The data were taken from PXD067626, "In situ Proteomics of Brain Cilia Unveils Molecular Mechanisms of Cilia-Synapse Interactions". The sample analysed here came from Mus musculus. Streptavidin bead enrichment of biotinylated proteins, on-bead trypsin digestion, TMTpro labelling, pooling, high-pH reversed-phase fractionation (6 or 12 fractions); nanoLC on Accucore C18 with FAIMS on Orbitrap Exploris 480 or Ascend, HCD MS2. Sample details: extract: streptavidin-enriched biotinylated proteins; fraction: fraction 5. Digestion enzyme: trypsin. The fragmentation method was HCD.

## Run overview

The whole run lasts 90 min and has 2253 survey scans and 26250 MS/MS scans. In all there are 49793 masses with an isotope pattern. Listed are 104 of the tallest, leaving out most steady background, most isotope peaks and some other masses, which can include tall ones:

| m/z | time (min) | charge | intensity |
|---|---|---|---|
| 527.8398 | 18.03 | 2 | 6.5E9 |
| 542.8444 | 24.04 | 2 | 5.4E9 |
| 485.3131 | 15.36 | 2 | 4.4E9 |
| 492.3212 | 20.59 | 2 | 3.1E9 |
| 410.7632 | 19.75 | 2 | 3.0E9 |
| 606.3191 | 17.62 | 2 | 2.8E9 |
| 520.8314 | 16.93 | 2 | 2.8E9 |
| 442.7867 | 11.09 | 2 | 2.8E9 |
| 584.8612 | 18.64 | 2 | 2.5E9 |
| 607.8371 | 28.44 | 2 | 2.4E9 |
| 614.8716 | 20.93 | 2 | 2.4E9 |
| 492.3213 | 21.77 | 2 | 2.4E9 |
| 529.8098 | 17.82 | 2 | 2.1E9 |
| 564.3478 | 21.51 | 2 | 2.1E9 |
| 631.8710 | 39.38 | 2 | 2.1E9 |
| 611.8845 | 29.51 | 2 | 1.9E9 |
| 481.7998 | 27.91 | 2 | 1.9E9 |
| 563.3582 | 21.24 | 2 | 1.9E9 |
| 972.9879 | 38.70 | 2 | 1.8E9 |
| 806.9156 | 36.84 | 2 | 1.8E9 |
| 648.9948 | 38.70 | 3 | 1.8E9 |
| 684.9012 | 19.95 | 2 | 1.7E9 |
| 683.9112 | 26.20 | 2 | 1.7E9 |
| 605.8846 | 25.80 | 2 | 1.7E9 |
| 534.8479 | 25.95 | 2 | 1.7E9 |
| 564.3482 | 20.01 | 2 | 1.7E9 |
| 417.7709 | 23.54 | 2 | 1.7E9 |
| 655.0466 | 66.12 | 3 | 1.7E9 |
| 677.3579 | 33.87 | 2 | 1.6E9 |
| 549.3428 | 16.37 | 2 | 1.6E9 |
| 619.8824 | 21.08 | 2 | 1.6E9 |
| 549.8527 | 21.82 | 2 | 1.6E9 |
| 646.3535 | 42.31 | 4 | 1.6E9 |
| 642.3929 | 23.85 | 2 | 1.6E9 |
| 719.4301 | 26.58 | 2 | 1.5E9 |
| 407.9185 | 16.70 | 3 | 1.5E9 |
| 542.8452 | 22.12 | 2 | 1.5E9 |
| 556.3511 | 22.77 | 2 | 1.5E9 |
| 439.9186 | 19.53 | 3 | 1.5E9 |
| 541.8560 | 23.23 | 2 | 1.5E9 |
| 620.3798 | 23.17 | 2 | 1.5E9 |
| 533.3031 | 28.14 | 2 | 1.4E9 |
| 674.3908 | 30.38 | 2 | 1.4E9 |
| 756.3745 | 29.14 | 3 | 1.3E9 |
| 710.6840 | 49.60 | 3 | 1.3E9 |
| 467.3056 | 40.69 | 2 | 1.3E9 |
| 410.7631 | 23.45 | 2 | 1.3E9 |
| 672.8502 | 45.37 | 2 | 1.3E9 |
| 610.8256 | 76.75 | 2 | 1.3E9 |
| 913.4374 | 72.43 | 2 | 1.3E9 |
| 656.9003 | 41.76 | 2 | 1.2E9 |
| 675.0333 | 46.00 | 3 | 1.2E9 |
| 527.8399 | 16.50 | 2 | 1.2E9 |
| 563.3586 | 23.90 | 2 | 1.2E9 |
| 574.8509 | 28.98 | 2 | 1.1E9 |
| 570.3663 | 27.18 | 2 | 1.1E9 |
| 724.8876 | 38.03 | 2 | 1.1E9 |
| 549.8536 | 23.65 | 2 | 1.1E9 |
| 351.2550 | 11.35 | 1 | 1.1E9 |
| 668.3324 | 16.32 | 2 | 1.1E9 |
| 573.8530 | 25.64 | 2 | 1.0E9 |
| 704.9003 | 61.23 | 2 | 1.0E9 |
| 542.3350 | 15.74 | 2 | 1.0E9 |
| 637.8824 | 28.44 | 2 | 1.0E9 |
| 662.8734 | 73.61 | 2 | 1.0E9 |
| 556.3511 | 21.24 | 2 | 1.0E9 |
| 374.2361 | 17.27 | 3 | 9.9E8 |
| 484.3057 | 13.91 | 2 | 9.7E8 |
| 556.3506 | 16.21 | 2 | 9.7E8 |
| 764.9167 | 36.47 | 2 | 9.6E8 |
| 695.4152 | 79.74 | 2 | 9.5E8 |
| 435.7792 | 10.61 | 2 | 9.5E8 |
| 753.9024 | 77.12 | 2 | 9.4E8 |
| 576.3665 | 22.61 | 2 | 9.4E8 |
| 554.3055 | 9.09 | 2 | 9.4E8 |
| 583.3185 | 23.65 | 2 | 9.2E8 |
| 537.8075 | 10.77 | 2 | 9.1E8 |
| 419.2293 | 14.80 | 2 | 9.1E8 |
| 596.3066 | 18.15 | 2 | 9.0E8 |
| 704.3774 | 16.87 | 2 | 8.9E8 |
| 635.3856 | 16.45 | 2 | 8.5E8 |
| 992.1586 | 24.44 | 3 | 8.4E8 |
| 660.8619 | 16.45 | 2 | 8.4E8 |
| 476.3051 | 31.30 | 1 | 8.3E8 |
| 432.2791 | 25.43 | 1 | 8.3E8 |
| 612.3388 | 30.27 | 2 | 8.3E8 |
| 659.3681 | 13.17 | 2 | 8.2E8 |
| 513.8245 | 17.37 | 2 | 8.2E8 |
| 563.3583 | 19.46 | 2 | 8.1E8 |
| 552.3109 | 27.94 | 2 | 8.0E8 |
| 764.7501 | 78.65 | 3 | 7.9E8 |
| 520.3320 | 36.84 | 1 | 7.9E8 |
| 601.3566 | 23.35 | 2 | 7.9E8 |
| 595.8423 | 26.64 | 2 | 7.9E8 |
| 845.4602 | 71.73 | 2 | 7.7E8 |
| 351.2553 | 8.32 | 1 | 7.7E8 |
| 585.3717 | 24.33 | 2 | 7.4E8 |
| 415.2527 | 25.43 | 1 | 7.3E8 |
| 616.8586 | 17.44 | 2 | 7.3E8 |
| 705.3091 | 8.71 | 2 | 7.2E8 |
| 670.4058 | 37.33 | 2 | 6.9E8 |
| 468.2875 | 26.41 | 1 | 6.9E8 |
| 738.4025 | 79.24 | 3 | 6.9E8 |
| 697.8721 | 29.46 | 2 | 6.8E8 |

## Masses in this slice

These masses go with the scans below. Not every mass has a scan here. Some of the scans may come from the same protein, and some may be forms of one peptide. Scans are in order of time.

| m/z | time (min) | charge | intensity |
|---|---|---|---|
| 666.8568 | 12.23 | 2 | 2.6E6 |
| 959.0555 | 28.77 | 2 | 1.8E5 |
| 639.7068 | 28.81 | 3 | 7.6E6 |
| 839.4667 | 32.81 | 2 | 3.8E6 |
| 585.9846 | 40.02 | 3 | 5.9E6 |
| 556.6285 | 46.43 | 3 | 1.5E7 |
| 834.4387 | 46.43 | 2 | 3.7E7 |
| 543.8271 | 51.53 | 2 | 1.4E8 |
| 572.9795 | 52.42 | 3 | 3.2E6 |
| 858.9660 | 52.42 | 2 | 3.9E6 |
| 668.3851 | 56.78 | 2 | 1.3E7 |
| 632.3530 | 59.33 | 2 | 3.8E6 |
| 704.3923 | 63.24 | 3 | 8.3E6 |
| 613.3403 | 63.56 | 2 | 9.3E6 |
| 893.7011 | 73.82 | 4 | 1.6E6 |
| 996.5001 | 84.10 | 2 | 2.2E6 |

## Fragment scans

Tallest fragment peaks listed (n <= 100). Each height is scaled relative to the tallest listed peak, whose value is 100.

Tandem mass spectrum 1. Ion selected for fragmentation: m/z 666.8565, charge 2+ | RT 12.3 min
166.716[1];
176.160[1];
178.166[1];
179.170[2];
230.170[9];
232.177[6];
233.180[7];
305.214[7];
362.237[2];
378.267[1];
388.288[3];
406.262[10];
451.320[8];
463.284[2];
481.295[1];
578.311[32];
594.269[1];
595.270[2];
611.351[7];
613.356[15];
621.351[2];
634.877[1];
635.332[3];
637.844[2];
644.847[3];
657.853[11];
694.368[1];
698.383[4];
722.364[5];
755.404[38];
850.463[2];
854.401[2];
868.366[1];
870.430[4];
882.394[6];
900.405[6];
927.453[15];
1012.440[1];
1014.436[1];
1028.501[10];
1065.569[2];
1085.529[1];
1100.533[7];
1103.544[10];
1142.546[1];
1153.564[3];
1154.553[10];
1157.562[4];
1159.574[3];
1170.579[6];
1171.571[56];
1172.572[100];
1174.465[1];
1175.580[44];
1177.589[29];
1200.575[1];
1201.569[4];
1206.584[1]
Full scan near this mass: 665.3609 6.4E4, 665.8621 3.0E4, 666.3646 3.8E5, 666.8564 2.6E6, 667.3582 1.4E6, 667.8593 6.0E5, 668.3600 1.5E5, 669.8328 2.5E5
Best hit: (tmtpro)-TGDGSC(cam)K(tmtpro), probability 99%
Ion assignments: {"tag ion": 305.214, "a1": 378.267, "b1": 406.262, "y1": 451.320, "b2": 463.284, "b3": 578.311, "y2": 611.351, "b4": 635.332, "precursor-H2O++": 657.853, "a5": 694.368, "y3": 698.383, "b5": 722.364, "y4": 755.404, "a6": 854.401, "y5": 870.430, "b6": 882.394, "y6": 927.453}

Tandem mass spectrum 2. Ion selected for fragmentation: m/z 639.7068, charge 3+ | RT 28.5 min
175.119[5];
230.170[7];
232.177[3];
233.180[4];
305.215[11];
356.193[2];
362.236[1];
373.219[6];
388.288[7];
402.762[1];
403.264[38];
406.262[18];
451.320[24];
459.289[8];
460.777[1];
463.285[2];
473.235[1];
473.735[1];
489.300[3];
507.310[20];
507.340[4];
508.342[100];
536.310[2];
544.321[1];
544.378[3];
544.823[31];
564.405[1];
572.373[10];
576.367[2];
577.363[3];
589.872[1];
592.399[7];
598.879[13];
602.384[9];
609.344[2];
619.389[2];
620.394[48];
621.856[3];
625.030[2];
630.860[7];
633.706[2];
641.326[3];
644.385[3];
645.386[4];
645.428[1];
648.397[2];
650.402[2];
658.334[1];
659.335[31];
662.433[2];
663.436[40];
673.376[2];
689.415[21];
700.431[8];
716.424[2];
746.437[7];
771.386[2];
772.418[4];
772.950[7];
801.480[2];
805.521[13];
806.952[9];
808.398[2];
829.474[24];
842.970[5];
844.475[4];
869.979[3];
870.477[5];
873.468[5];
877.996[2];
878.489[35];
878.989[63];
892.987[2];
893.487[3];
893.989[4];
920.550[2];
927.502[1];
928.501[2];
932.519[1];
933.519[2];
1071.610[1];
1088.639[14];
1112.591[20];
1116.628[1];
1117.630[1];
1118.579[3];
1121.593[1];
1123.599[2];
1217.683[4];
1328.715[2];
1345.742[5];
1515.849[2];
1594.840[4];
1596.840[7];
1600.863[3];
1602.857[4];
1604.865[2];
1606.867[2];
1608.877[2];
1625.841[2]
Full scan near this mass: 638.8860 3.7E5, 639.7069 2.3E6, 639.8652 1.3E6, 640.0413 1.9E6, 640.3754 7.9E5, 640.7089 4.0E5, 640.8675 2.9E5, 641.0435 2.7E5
Best hit: (tmtpro)-PGIQEPADK(tmtpro)PTR, probability 99%
Ion assignments: {"y1": 175.119, "tag ion": 305.215, "y3-NH3": 356.193, "y3": 373.219, "y4++": 403.264, "b2": 459.289, "y5++": 460.777, "y7-NH3++": 536.310, "a3": 544.378, "y7++": 544.823, "b3": 572.373, "y8++": 609.344, "precursor-H2O+++": 633.706, "internal-DK(tmtpro)P": 645.386, "y9++": 673.376, "b4": 700.431, "internal-PADK(tmtpro)": 716.424, "internal-DK(tmtpro)PT": 746.437, "b9++": 772.950, "a5": 801.480, "y4": 805.521, "b5": 829.474, "y5": 920.550, "y7-NH3": 1071.610, "y7": 1088.639, "b8": 1112.591, "y8": 1217.683, "y9-NH3": 1328.715, "y9": 1345.742, "y11": 1515.849}

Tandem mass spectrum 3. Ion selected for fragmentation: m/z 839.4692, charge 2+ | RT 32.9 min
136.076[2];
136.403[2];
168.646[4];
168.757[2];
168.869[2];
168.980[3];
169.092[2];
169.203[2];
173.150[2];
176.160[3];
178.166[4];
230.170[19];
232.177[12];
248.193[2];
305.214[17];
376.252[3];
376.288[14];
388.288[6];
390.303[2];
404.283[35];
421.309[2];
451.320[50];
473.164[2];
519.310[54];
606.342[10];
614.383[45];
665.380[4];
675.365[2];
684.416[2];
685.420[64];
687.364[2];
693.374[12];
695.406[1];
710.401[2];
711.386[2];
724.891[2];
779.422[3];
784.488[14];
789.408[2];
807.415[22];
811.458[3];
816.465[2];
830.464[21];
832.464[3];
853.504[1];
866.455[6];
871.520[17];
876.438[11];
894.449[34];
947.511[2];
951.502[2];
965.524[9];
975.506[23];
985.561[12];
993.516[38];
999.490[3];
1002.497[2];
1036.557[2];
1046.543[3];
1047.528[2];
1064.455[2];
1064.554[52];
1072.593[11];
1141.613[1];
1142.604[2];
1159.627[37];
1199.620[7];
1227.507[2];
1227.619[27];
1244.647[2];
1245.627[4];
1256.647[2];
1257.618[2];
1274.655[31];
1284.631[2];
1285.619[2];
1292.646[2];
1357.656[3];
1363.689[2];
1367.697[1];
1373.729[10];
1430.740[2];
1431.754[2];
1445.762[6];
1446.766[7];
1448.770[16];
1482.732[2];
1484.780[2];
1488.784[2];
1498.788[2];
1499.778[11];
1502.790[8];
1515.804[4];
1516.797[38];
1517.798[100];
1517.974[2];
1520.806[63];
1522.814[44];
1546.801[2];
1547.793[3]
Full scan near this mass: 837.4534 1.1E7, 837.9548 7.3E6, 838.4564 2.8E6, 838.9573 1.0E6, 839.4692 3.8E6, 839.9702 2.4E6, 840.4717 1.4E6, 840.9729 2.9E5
Best hit: (tmtpro)-VDSSNSVAYK(tmtpro), probability 99%
Ion assignments: {"Imm-Y": 136.076, "tag ion": 305.214, "a1": 376.288, "b1": 404.283, "y1": 451.320, "b2": 519.310, "b3": 606.342, "y2": 614.383, "a4": 665.380, "b4-H2O": 675.365, "y3": 685.420, "b4": 693.374, "a5": 779.422, "y4": 784.488, "b5-H2O": 789.408, "b5": 807.415, "precursor-H2O++": 830.464, "y5-H2O": 853.504, "a6": 866.455, "y5": 871.520, "b6-H2O": 876.438, "b6": 894.449, "a7": 965.524, "b7-H2O": 975.506, "y6": 985.561, "b7": 993.516, "a8": 1036.557, "b8-H2O": 1046.543, "b8-NH3": 1047.528, "b8": 1064.554, "y7": 1072.593, "y8-H2O": 1141.613, "y8-NH3": 1142.604, "y8": 1159.627, "a9": 1199.620, "b9": 1227.619, "y9-H2O": 1256.647, "y9-NH3": 1257.618, "y9": 1274.655}

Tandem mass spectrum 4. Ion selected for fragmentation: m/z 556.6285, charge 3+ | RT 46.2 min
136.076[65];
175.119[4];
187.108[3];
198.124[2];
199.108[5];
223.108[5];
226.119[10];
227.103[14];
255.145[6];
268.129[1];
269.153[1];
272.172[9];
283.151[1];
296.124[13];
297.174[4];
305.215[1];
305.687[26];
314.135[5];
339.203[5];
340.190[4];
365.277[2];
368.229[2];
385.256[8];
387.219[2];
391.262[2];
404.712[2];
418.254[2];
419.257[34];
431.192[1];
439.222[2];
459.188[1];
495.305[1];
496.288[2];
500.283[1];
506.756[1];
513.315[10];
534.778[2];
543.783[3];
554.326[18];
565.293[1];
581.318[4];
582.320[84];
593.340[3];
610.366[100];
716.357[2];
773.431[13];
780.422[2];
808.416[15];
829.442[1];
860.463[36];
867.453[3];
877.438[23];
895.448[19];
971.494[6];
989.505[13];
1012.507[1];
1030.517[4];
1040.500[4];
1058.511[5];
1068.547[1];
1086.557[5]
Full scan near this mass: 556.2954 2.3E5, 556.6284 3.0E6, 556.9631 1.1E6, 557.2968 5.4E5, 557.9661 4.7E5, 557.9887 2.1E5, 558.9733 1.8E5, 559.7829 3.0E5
Best hit: (tmtpro)-NYPESYPQLPR, probability 99%
Ion assignments: {"Imm-Y": 136.076, "y1": 175.119, "internal-PQ-CO": 198.124, "internal-PE-CO": 199.108, "internal-PQ": 226.119, "internal-PE": 227.103, "y2-NH3": 255.145, "y2": 272.172, "internal-PES-H2O": 296.124, "y5-NH3++": 297.174, "tag ion": 305.215, "y5++": 305.687, "internal-PES": 314.135, "internal-PQL": 339.203, "y3-NH3": 368.229, "y3": 385.256, "y6++": 387.219, "a1": 391.262, "b1": 419.257, "y4-H2O": 495.305, "y4-NH3": 496.288, "y4": 513.315, "y9-H2O++": 534.778, "y9++": 543.783, "a2": 554.326, "b2-NH3": 565.293, "b2": 582.320, "y5-NH3": 593.340, "y5": 610.366, "y6": 773.431, "a4": 780.422, "b4": 808.416, "y7": 860.463, "a5": 867.453, "b5-H2O": 877.438, "b5": 895.448, "y8-H2O": 971.494, "y8": 989.505, "a6": 1030.517, "b6-H2O": 1040.500, "b6": 1058.511, "y9-H2O": 1068.547, "y9": 1086.557}

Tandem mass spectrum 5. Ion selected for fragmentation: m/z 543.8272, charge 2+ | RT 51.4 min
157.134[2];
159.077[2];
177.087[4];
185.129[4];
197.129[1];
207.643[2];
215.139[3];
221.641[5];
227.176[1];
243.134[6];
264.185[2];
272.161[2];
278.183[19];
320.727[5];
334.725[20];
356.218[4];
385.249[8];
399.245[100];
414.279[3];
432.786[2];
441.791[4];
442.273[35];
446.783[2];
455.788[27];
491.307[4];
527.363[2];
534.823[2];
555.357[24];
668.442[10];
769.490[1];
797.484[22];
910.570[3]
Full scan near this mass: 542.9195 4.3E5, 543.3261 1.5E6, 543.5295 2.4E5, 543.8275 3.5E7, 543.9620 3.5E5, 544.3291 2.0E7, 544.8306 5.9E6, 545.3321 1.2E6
Best hit: (tmtpro)-HILELAS, probability 99%
Ion assignments: {"internal-LA-CO": 157.134, "y2-H2O": 159.077, "y2": 177.087, "internal-LA": 185.129, "internal-LE-CO": 215.139, "internal-IL": 227.176, "internal-LE": 243.134, "y3-H2O": 272.161, "internal-ILE": 356.218, "b4++": 399.245, "a1": 414.279, "b1": 442.273, "b5-H2O++": 446.783, "b5++": 455.788, "b6++": 491.307, "a2": 527.363, "precursor-H2O++": 534.823, "b2": 555.357, "b3": 668.442, "a4": 769.490, "b4": 797.484, "b5": 910.570}

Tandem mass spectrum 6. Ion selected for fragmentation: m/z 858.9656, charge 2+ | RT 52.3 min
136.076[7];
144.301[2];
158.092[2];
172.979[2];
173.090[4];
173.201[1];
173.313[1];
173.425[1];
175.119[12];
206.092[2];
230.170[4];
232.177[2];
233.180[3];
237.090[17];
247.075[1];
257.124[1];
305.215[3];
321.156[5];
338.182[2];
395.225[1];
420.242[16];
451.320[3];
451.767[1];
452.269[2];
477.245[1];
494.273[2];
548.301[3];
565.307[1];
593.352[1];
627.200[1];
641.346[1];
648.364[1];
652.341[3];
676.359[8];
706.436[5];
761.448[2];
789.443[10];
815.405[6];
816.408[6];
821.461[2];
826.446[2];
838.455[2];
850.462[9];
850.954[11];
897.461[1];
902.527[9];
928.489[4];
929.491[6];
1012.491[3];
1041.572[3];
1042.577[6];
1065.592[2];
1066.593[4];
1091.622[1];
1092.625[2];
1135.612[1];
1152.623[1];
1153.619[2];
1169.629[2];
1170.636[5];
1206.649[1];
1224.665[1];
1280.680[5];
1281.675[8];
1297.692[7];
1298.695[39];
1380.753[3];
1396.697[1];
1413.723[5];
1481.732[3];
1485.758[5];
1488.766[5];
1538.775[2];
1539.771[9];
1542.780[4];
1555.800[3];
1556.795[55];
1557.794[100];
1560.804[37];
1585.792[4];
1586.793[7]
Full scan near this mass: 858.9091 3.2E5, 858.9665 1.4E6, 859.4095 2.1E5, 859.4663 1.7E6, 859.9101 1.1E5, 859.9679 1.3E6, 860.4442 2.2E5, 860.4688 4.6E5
Best hit: (tmtpro)-DQQLIYSAGVYR, probability 99%
Ion assignments: {"Imm-Y": 136.076, "y1-NH3": 158.092, "y1": 175.119, "tag ion": 305.215, "y2-NH3": 321.156, "y2": 338.182, "b1": 420.242, "y4-NH3": 477.245, "y4": 494.273, "b2": 548.301, "y5": 565.307, "a3": 648.364, "y6": 652.341, "b3": 676.359, "a4": 761.448, "b4": 789.443, "y7": 815.405, "b5": 902.527, "y8": 928.489, "y9": 1041.572, "b6": 1065.592, "b7": 1152.623, "y10": 1169.629, "b9": 1280.680, "y11": 1297.692}

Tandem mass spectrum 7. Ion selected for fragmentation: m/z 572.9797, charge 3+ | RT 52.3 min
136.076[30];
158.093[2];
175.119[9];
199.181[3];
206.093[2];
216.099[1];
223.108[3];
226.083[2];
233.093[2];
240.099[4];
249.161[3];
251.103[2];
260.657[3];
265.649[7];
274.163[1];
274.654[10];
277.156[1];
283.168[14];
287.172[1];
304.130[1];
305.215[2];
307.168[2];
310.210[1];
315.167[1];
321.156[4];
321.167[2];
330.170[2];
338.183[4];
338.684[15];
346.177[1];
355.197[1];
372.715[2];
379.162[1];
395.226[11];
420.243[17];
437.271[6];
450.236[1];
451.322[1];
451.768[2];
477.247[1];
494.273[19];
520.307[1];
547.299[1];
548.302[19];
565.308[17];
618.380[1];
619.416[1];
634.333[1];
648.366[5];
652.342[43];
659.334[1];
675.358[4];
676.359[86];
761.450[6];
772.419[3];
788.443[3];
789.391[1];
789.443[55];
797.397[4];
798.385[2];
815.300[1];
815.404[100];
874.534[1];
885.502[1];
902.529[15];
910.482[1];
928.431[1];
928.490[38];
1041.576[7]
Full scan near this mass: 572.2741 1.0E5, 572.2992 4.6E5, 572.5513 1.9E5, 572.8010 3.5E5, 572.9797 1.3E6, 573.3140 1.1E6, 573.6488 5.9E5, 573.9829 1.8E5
The same neutral mass as scan 6, in a different charge state and at about the same time. Shared peaks include scan 6's y1, y2, y4, y5, y6, y7, y8 and y9.
Best hit: (tmtpro)-DQQLIYSAGVYR, probability 99%
Ion assignments: {"Imm-Y": 136.076, "y1-NH3": 158.093, "y1": 175.119, "internal-SAG": 216.099, "internal-YS-CO": 223.108, "internal-YS-H2O": 233.093, "internal-IY-CO": 249.161, "internal-YS": 251.103, "internal-IY": 277.156, "tag ion": 305.215, "internal-SAGV": 315.167, "y2-NH3": 321.156, "y2": 338.183, "internal-YSAG": 379.162, "b1": 420.243, "y4-NH3": 477.247, "y4": 494.273, "a2": 520.307, "b2": 548.302, "y5": 565.308, "y6-H2O": 634.333, "a3": 648.366, "y6": 652.342, "b3-NH3": 659.334, "b3": 676.359, "a4": 761.450, "b4-NH3": 772.419, "b4": 789.443, "y7-H2O": 797.397, "y7-NH3": 798.385, "y7": 815.404, "a5": 874.534, "b5-NH3": 885.502, "b5": 902.529, "y8-H2O": 910.482, "y8": 928.490, "y9": 1041.576}

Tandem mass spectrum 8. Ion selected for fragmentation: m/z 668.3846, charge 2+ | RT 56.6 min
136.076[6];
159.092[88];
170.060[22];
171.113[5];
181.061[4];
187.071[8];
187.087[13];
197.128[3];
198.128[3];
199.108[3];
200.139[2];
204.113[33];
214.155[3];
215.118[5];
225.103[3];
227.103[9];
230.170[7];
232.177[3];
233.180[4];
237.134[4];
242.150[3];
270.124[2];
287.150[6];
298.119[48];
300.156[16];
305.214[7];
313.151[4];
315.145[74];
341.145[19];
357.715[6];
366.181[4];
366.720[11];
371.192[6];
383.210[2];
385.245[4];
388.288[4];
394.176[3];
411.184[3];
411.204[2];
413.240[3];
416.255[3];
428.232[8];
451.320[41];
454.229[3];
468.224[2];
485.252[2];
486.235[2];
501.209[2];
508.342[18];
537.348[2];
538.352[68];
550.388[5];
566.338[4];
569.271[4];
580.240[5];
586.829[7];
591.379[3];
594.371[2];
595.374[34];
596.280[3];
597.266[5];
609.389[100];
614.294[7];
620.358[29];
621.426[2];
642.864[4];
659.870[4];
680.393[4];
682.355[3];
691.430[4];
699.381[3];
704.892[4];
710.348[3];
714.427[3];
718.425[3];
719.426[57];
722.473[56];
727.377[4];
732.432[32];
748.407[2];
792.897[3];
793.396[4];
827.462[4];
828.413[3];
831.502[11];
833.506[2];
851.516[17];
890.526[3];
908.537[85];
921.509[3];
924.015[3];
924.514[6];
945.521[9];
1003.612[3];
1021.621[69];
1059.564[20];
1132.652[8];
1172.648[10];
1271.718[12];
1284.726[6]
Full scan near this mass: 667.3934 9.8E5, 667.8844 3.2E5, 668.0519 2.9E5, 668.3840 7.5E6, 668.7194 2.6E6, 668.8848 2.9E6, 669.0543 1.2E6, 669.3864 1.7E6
Best hit: WQIGEIASK(tmtpro), probability 99%
Ion assignments: {"Imm-W": 159.092, "internal-IG": 171.113, "internal-GE": 187.071, "internal-QI-CO": 214.155, "internal-QI": 242.150, "a2": 287.150, "b2-NH3": 298.119, "internal-IGE": 300.156, "tag ion": 305.214, "b2": 315.145, "internal-GEIA": 371.192, "b3-NH3": 411.204, "internal-IGEI": 413.240, "b3": 428.232, "y1": 451.320, "b4-NH3": 468.224, "b4": 485.252, "y2": 538.352, "y8-H2O++": 566.338, "y3-H2O": 591.379, "b5-H2O": 596.280, "b5-NH3": 597.266, "y3": 609.389, "b5": 614.294, "precursor-NH3++": 659.870, "a6": 699.381, "b6-NH3": 710.348, "y4": 722.473, "b6": 727.377, "y5-H2O": 833.506, "y5": 851.516, "y6-H2O": 890.526, "y6": 908.537, "y7-H2O": 1003.612, "y7": 1021.621, "y8-NH3": 1132.652}

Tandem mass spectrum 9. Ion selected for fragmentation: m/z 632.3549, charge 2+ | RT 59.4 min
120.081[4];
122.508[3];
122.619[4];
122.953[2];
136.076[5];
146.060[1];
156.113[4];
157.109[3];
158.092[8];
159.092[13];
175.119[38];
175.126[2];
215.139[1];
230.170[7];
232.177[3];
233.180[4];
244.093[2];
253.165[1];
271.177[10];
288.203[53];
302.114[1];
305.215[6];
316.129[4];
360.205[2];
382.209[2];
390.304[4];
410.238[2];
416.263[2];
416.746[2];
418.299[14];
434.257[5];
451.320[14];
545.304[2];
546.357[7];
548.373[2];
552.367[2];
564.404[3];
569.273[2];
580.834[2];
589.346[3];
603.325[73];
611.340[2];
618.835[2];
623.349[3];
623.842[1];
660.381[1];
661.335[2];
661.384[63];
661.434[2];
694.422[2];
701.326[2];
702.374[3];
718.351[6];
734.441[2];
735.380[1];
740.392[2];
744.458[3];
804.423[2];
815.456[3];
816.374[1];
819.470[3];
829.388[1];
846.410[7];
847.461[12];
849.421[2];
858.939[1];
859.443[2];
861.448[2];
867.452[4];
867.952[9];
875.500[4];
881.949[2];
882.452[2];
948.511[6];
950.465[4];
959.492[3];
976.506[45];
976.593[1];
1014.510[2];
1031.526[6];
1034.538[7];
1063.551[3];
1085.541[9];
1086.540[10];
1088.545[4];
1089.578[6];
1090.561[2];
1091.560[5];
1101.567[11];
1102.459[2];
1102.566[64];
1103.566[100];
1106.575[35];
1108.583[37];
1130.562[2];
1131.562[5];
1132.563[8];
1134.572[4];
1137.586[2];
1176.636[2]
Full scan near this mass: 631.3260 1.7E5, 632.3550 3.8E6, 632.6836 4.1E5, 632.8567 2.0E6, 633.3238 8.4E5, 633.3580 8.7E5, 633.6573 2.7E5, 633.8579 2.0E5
Best hit: (tmtpro)-LQDWELR, probability 98%
Ion assignments: {"y1-H2O": 157.109, "y1-NH3": 158.092, "Imm-W": 159.092, "y1": 175.119, "internal-QD": 244.093, "y2-NH3": 271.177, "y2": 288.203, "internal-DW": 302.114, "tag ion": 305.215, "internal-WE": 316.129, "a1": 390.304, "b1": 418.299, "b2": 546.357, "y4": 603.325, "precursor-H2O++": 623.349, "precursor-NH3++": 623.842, "b3": 661.384, "y5-NH3": 701.326, "y5": 718.351, "a4": 819.470, "y6-NH3": 829.388, "y6": 846.410, "b4": 847.461, "a5": 948.511, "b5": 976.506}

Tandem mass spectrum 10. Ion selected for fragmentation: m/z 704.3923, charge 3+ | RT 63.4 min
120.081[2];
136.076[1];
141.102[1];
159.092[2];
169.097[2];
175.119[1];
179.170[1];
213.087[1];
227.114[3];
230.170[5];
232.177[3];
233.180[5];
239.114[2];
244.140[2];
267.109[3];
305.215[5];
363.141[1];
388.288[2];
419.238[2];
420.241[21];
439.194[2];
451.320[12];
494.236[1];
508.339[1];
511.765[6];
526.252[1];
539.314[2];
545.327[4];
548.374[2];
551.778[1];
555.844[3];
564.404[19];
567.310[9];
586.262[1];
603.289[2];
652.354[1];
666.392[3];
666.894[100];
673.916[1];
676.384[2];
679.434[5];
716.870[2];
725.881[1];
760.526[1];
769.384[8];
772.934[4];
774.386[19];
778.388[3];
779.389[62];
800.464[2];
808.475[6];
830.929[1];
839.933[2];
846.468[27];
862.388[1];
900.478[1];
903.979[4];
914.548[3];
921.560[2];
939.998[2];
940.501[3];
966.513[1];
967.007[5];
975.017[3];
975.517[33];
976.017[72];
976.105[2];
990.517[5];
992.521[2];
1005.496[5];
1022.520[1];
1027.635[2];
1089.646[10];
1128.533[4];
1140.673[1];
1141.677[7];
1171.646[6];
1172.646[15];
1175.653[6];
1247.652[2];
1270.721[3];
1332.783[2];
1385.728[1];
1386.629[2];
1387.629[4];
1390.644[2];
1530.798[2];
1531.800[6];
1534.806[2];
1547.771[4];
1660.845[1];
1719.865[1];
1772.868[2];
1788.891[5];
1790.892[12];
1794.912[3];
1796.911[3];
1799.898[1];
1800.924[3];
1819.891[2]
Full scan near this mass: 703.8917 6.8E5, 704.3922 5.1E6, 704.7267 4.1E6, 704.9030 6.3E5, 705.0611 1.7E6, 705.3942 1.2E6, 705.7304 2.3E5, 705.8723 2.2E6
Best hit: (tmtpro)-DFPDSRPAIEDLK(tmtpro), probability 99%
Ion assignments: {"Imm-F": 120.081, "internal-PA-CO": 141.102, "internal-PA": 169.097, "internal-PD": 213.087, "internal-SR": 244.140, "tag ion": 305.215, "b1": 420.241, "y1": 451.320, "b6++": 511.765, "internal-PAIED": 526.252, "a2": 539.314, "y7++": 545.327, "b7-NH3++": 551.778, "y2": 564.404, "b2": 567.310, "b9++": 652.354, "y9++": 666.894, "y3": 679.434, "b10++": 716.870, "y11++": 772.934, "b11++": 774.386, "b4": 779.389, "y4": 808.475, "b12++": 830.929, "y12++": 846.468, "y5": 921.560, "b6-NH3": 1005.496, "b6": 1022.520, "y7": 1089.646, "y9": 1332.783, "b11": 1547.771, "b12": 1660.845}

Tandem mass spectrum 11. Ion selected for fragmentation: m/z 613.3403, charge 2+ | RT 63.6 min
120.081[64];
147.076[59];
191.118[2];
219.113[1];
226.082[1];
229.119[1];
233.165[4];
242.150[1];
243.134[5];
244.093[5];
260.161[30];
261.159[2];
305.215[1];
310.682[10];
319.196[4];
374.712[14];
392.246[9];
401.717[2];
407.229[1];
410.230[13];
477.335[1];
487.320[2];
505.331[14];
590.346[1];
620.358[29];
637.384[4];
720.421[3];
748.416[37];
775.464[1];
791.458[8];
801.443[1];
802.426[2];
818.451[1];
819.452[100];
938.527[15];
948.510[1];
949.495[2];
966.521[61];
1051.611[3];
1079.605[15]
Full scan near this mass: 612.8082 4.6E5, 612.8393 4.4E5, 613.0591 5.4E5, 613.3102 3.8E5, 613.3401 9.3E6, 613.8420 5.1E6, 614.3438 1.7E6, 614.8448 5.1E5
Best hit: (tmtpro)-SIDQAFLQ, probability 99%
Ion assignments: {"Imm-F": 120.081, "y1": 147.076, "internal-AF-CO": 191.118, "internal-AF": 219.113, "internal-ID": 229.119, "internal-FL-CO": 233.165, "y2-H2O": 242.150, "y2-NH3": 243.134, "internal-DQ": 244.093, "y2": 260.161, "internal-FL": 261.159, "tag ion": 305.215, "b1": 392.246, "y3": 407.229, "a2": 477.335, "b2-H2O": 487.320, "b2": 505.331, "b3": 620.358, "a4": 720.421, "b4": 748.416, "a5": 791.458, "b5-H2O": 801.443, "b5-NH3": 802.426, "b5": 819.452, "a6": 938.527, "b6-H2O": 948.510, "b6-NH3": 949.495, "b6": 966.521, "a7": 1051.611, "b7": 1079.605}

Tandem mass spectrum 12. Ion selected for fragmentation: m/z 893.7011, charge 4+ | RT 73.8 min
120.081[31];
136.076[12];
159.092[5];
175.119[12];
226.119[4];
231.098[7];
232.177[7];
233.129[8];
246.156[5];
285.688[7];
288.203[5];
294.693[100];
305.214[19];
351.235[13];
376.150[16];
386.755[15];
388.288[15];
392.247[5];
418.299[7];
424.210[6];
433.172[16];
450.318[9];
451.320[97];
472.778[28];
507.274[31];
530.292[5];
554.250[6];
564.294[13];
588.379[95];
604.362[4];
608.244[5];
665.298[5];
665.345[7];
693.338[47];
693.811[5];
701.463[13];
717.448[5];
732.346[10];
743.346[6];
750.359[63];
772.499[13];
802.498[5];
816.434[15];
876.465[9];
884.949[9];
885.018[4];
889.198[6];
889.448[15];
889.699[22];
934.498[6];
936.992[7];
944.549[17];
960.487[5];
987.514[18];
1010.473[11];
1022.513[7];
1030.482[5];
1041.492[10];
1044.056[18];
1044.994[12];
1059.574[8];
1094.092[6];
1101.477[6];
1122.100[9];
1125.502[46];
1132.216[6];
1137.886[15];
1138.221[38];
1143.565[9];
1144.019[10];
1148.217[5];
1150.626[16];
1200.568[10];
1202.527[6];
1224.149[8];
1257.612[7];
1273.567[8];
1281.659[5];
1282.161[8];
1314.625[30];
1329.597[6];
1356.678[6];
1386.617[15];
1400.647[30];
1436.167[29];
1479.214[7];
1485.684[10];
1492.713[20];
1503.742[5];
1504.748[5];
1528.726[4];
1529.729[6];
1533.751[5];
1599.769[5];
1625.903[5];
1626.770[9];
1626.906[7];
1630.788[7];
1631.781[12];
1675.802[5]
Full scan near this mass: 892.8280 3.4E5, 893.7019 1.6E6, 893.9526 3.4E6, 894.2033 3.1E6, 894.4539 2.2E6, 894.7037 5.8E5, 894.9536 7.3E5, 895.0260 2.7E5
Best hit: (tmtpro)-SDGEGPYDFGGVLTNSNRDIIN(deam)GDAIHK(tmtpro) selected as M+1, probability 90%
Ion assignments: {"Imm-F": 120.081, "Imm-Y": 136.076, "y2++": 294.693, "tag ion": 305.214, "y3++": 351.235, "internal-PYD": 376.150, "y4++": 386.755, "b1": 392.247, "internal-GPYD": 433.172, "y1": 451.320, "y6++": 472.778, "b2": 507.274, "y7++": 530.292, "b3": 564.294, "y2": 588.379, "a4": 665.345, "b4": 693.338, "y3": 701.463, "b5-H2O": 732.346, "b5": 750.359, "y4": 772.499, "precursor-NH3++++": 889.198, "precursor-NH3++++ M+1": 889.448, "precursor-NH3++++ M+2": 889.699, "y6": 944.549, "b7": 1010.473, "y7": 1059.574, "b8": 1125.502, "b10": 1329.597, "b11": 1386.617, "b12": 1485.684}

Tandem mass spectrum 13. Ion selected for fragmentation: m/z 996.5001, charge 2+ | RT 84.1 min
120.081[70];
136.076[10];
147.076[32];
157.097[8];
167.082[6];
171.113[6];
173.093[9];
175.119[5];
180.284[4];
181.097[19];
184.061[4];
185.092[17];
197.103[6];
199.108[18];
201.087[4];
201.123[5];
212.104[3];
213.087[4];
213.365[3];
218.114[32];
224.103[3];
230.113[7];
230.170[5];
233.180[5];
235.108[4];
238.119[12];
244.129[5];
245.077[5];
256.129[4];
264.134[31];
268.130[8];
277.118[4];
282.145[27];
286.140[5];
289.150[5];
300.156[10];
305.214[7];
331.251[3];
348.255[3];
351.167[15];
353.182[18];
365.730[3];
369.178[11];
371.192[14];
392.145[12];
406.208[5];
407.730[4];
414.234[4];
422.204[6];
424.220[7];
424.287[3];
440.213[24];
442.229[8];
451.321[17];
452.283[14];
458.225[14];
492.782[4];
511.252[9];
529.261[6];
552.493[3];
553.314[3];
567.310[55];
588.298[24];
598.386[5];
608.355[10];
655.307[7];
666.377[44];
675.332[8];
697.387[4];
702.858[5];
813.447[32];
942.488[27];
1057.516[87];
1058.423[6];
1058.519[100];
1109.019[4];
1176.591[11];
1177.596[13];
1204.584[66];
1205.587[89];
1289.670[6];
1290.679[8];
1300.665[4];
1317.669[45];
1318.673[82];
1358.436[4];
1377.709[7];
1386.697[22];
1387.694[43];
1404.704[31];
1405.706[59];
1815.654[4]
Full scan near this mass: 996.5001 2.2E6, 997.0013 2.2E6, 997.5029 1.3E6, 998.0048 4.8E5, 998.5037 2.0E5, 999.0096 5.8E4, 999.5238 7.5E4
Best hit: (tmtpro)-FDVFEDFISPTTAAQ, probability 99%
Ion assignments: {"Imm-F": 120.081, "y1": 147.076, "y2-NH3": 201.087, "y2": 218.114, "internal-TAA": 244.129, "internal-SPT-H2O": 268.130, "internal-PTT-H2O": 282.145, "internal-SPT": 286.140, "y3": 289.150, "internal-PTT": 300.156, "tag ion": 305.214, "internal-PTTA": 371.192, "internal-FED": 392.145, "a1": 424.287, "internal-PTTAA": 442.229, "b1": 452.283, "b2": 567.310, "y6": 588.298, "b3": 666.377, "y7": 675.332, "b4": 813.447, "b5": 942.488, "b6": 1057.516, "b6 M+1": 1058.519, "a7": 1176.591, "a7 M+1": 1177.596, "b7": 1204.584, "b7 M+1": 1205.587, "a8": 1289.670, "a8 M+1": 1290.679, "b8": 1317.669, "b9-H2O": 1386.697, "b9": 1404.704}

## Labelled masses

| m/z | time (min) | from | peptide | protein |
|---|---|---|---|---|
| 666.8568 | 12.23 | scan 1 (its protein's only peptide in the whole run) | (tmtpro)-TGDGSC(cam)K(tmtpro) | Scd2 (rests on one peptide) |
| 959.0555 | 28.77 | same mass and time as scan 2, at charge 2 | (tmtpro)-PGIQEPADK(tmtpro)PTR | Scai |
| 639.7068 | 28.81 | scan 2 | (tmtpro)-PGIQEPADK(tmtpro)PTR | Scai |
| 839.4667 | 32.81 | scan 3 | (tmtpro)-VDSSNSVAYK(tmtpro) | Scai |
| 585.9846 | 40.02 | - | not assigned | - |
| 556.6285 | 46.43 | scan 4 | (tmtpro)-NYPESYPQLPR | Scai |
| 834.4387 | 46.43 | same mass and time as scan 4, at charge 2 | (tmtpro)-NYPESYPQLPR | Scai |
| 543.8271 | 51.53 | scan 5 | (tmtpro)-HILELAS | Scai |
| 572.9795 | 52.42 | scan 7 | (tmtpro)-DQQLIYSAGVYR | Anapc2 |
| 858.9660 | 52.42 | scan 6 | (tmtpro)-DQQLIYSAGVYR | Anapc2 |
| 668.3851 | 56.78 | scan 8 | WQIGEIASK(tmtpro) | Scai |
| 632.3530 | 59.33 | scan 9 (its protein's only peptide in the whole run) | (tmtpro)-LQDWELR | Fer (rests on one peptide) |
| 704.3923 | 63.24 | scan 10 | (tmtpro)-DFPDSRPAIEDLK(tmtpro) | Anapc2 |
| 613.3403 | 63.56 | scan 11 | (tmtpro)-SIDQAFLQ | Scai |
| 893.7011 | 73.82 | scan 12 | (tmtpro)-SDGEGPYDFGGVLTNSNRDIIN(deam)GDAIHK(tmtpro) selected as M+1 | Scai |
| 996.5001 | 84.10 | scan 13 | (tmtpro)-FDVFEDFISPTTAAQ | Ipo7 |

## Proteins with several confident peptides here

- Scans 2, 3, 4, 5, 8, 11 and 12: 7 peptides of Protein SCAI (Scai, Q8C8N2). These scans cover residues 121-129, 318-329, 378-405, 433-442, 523-530, 562-572 and 584-590 of its 606 residues.
- Scans 6, 7 and 10: 2 peptides of Anaphase-promoting complex subunit 2 (Anapc2, Q8BZQ7). These scans cover residues 365-377 and 820-831 of its 837 residues.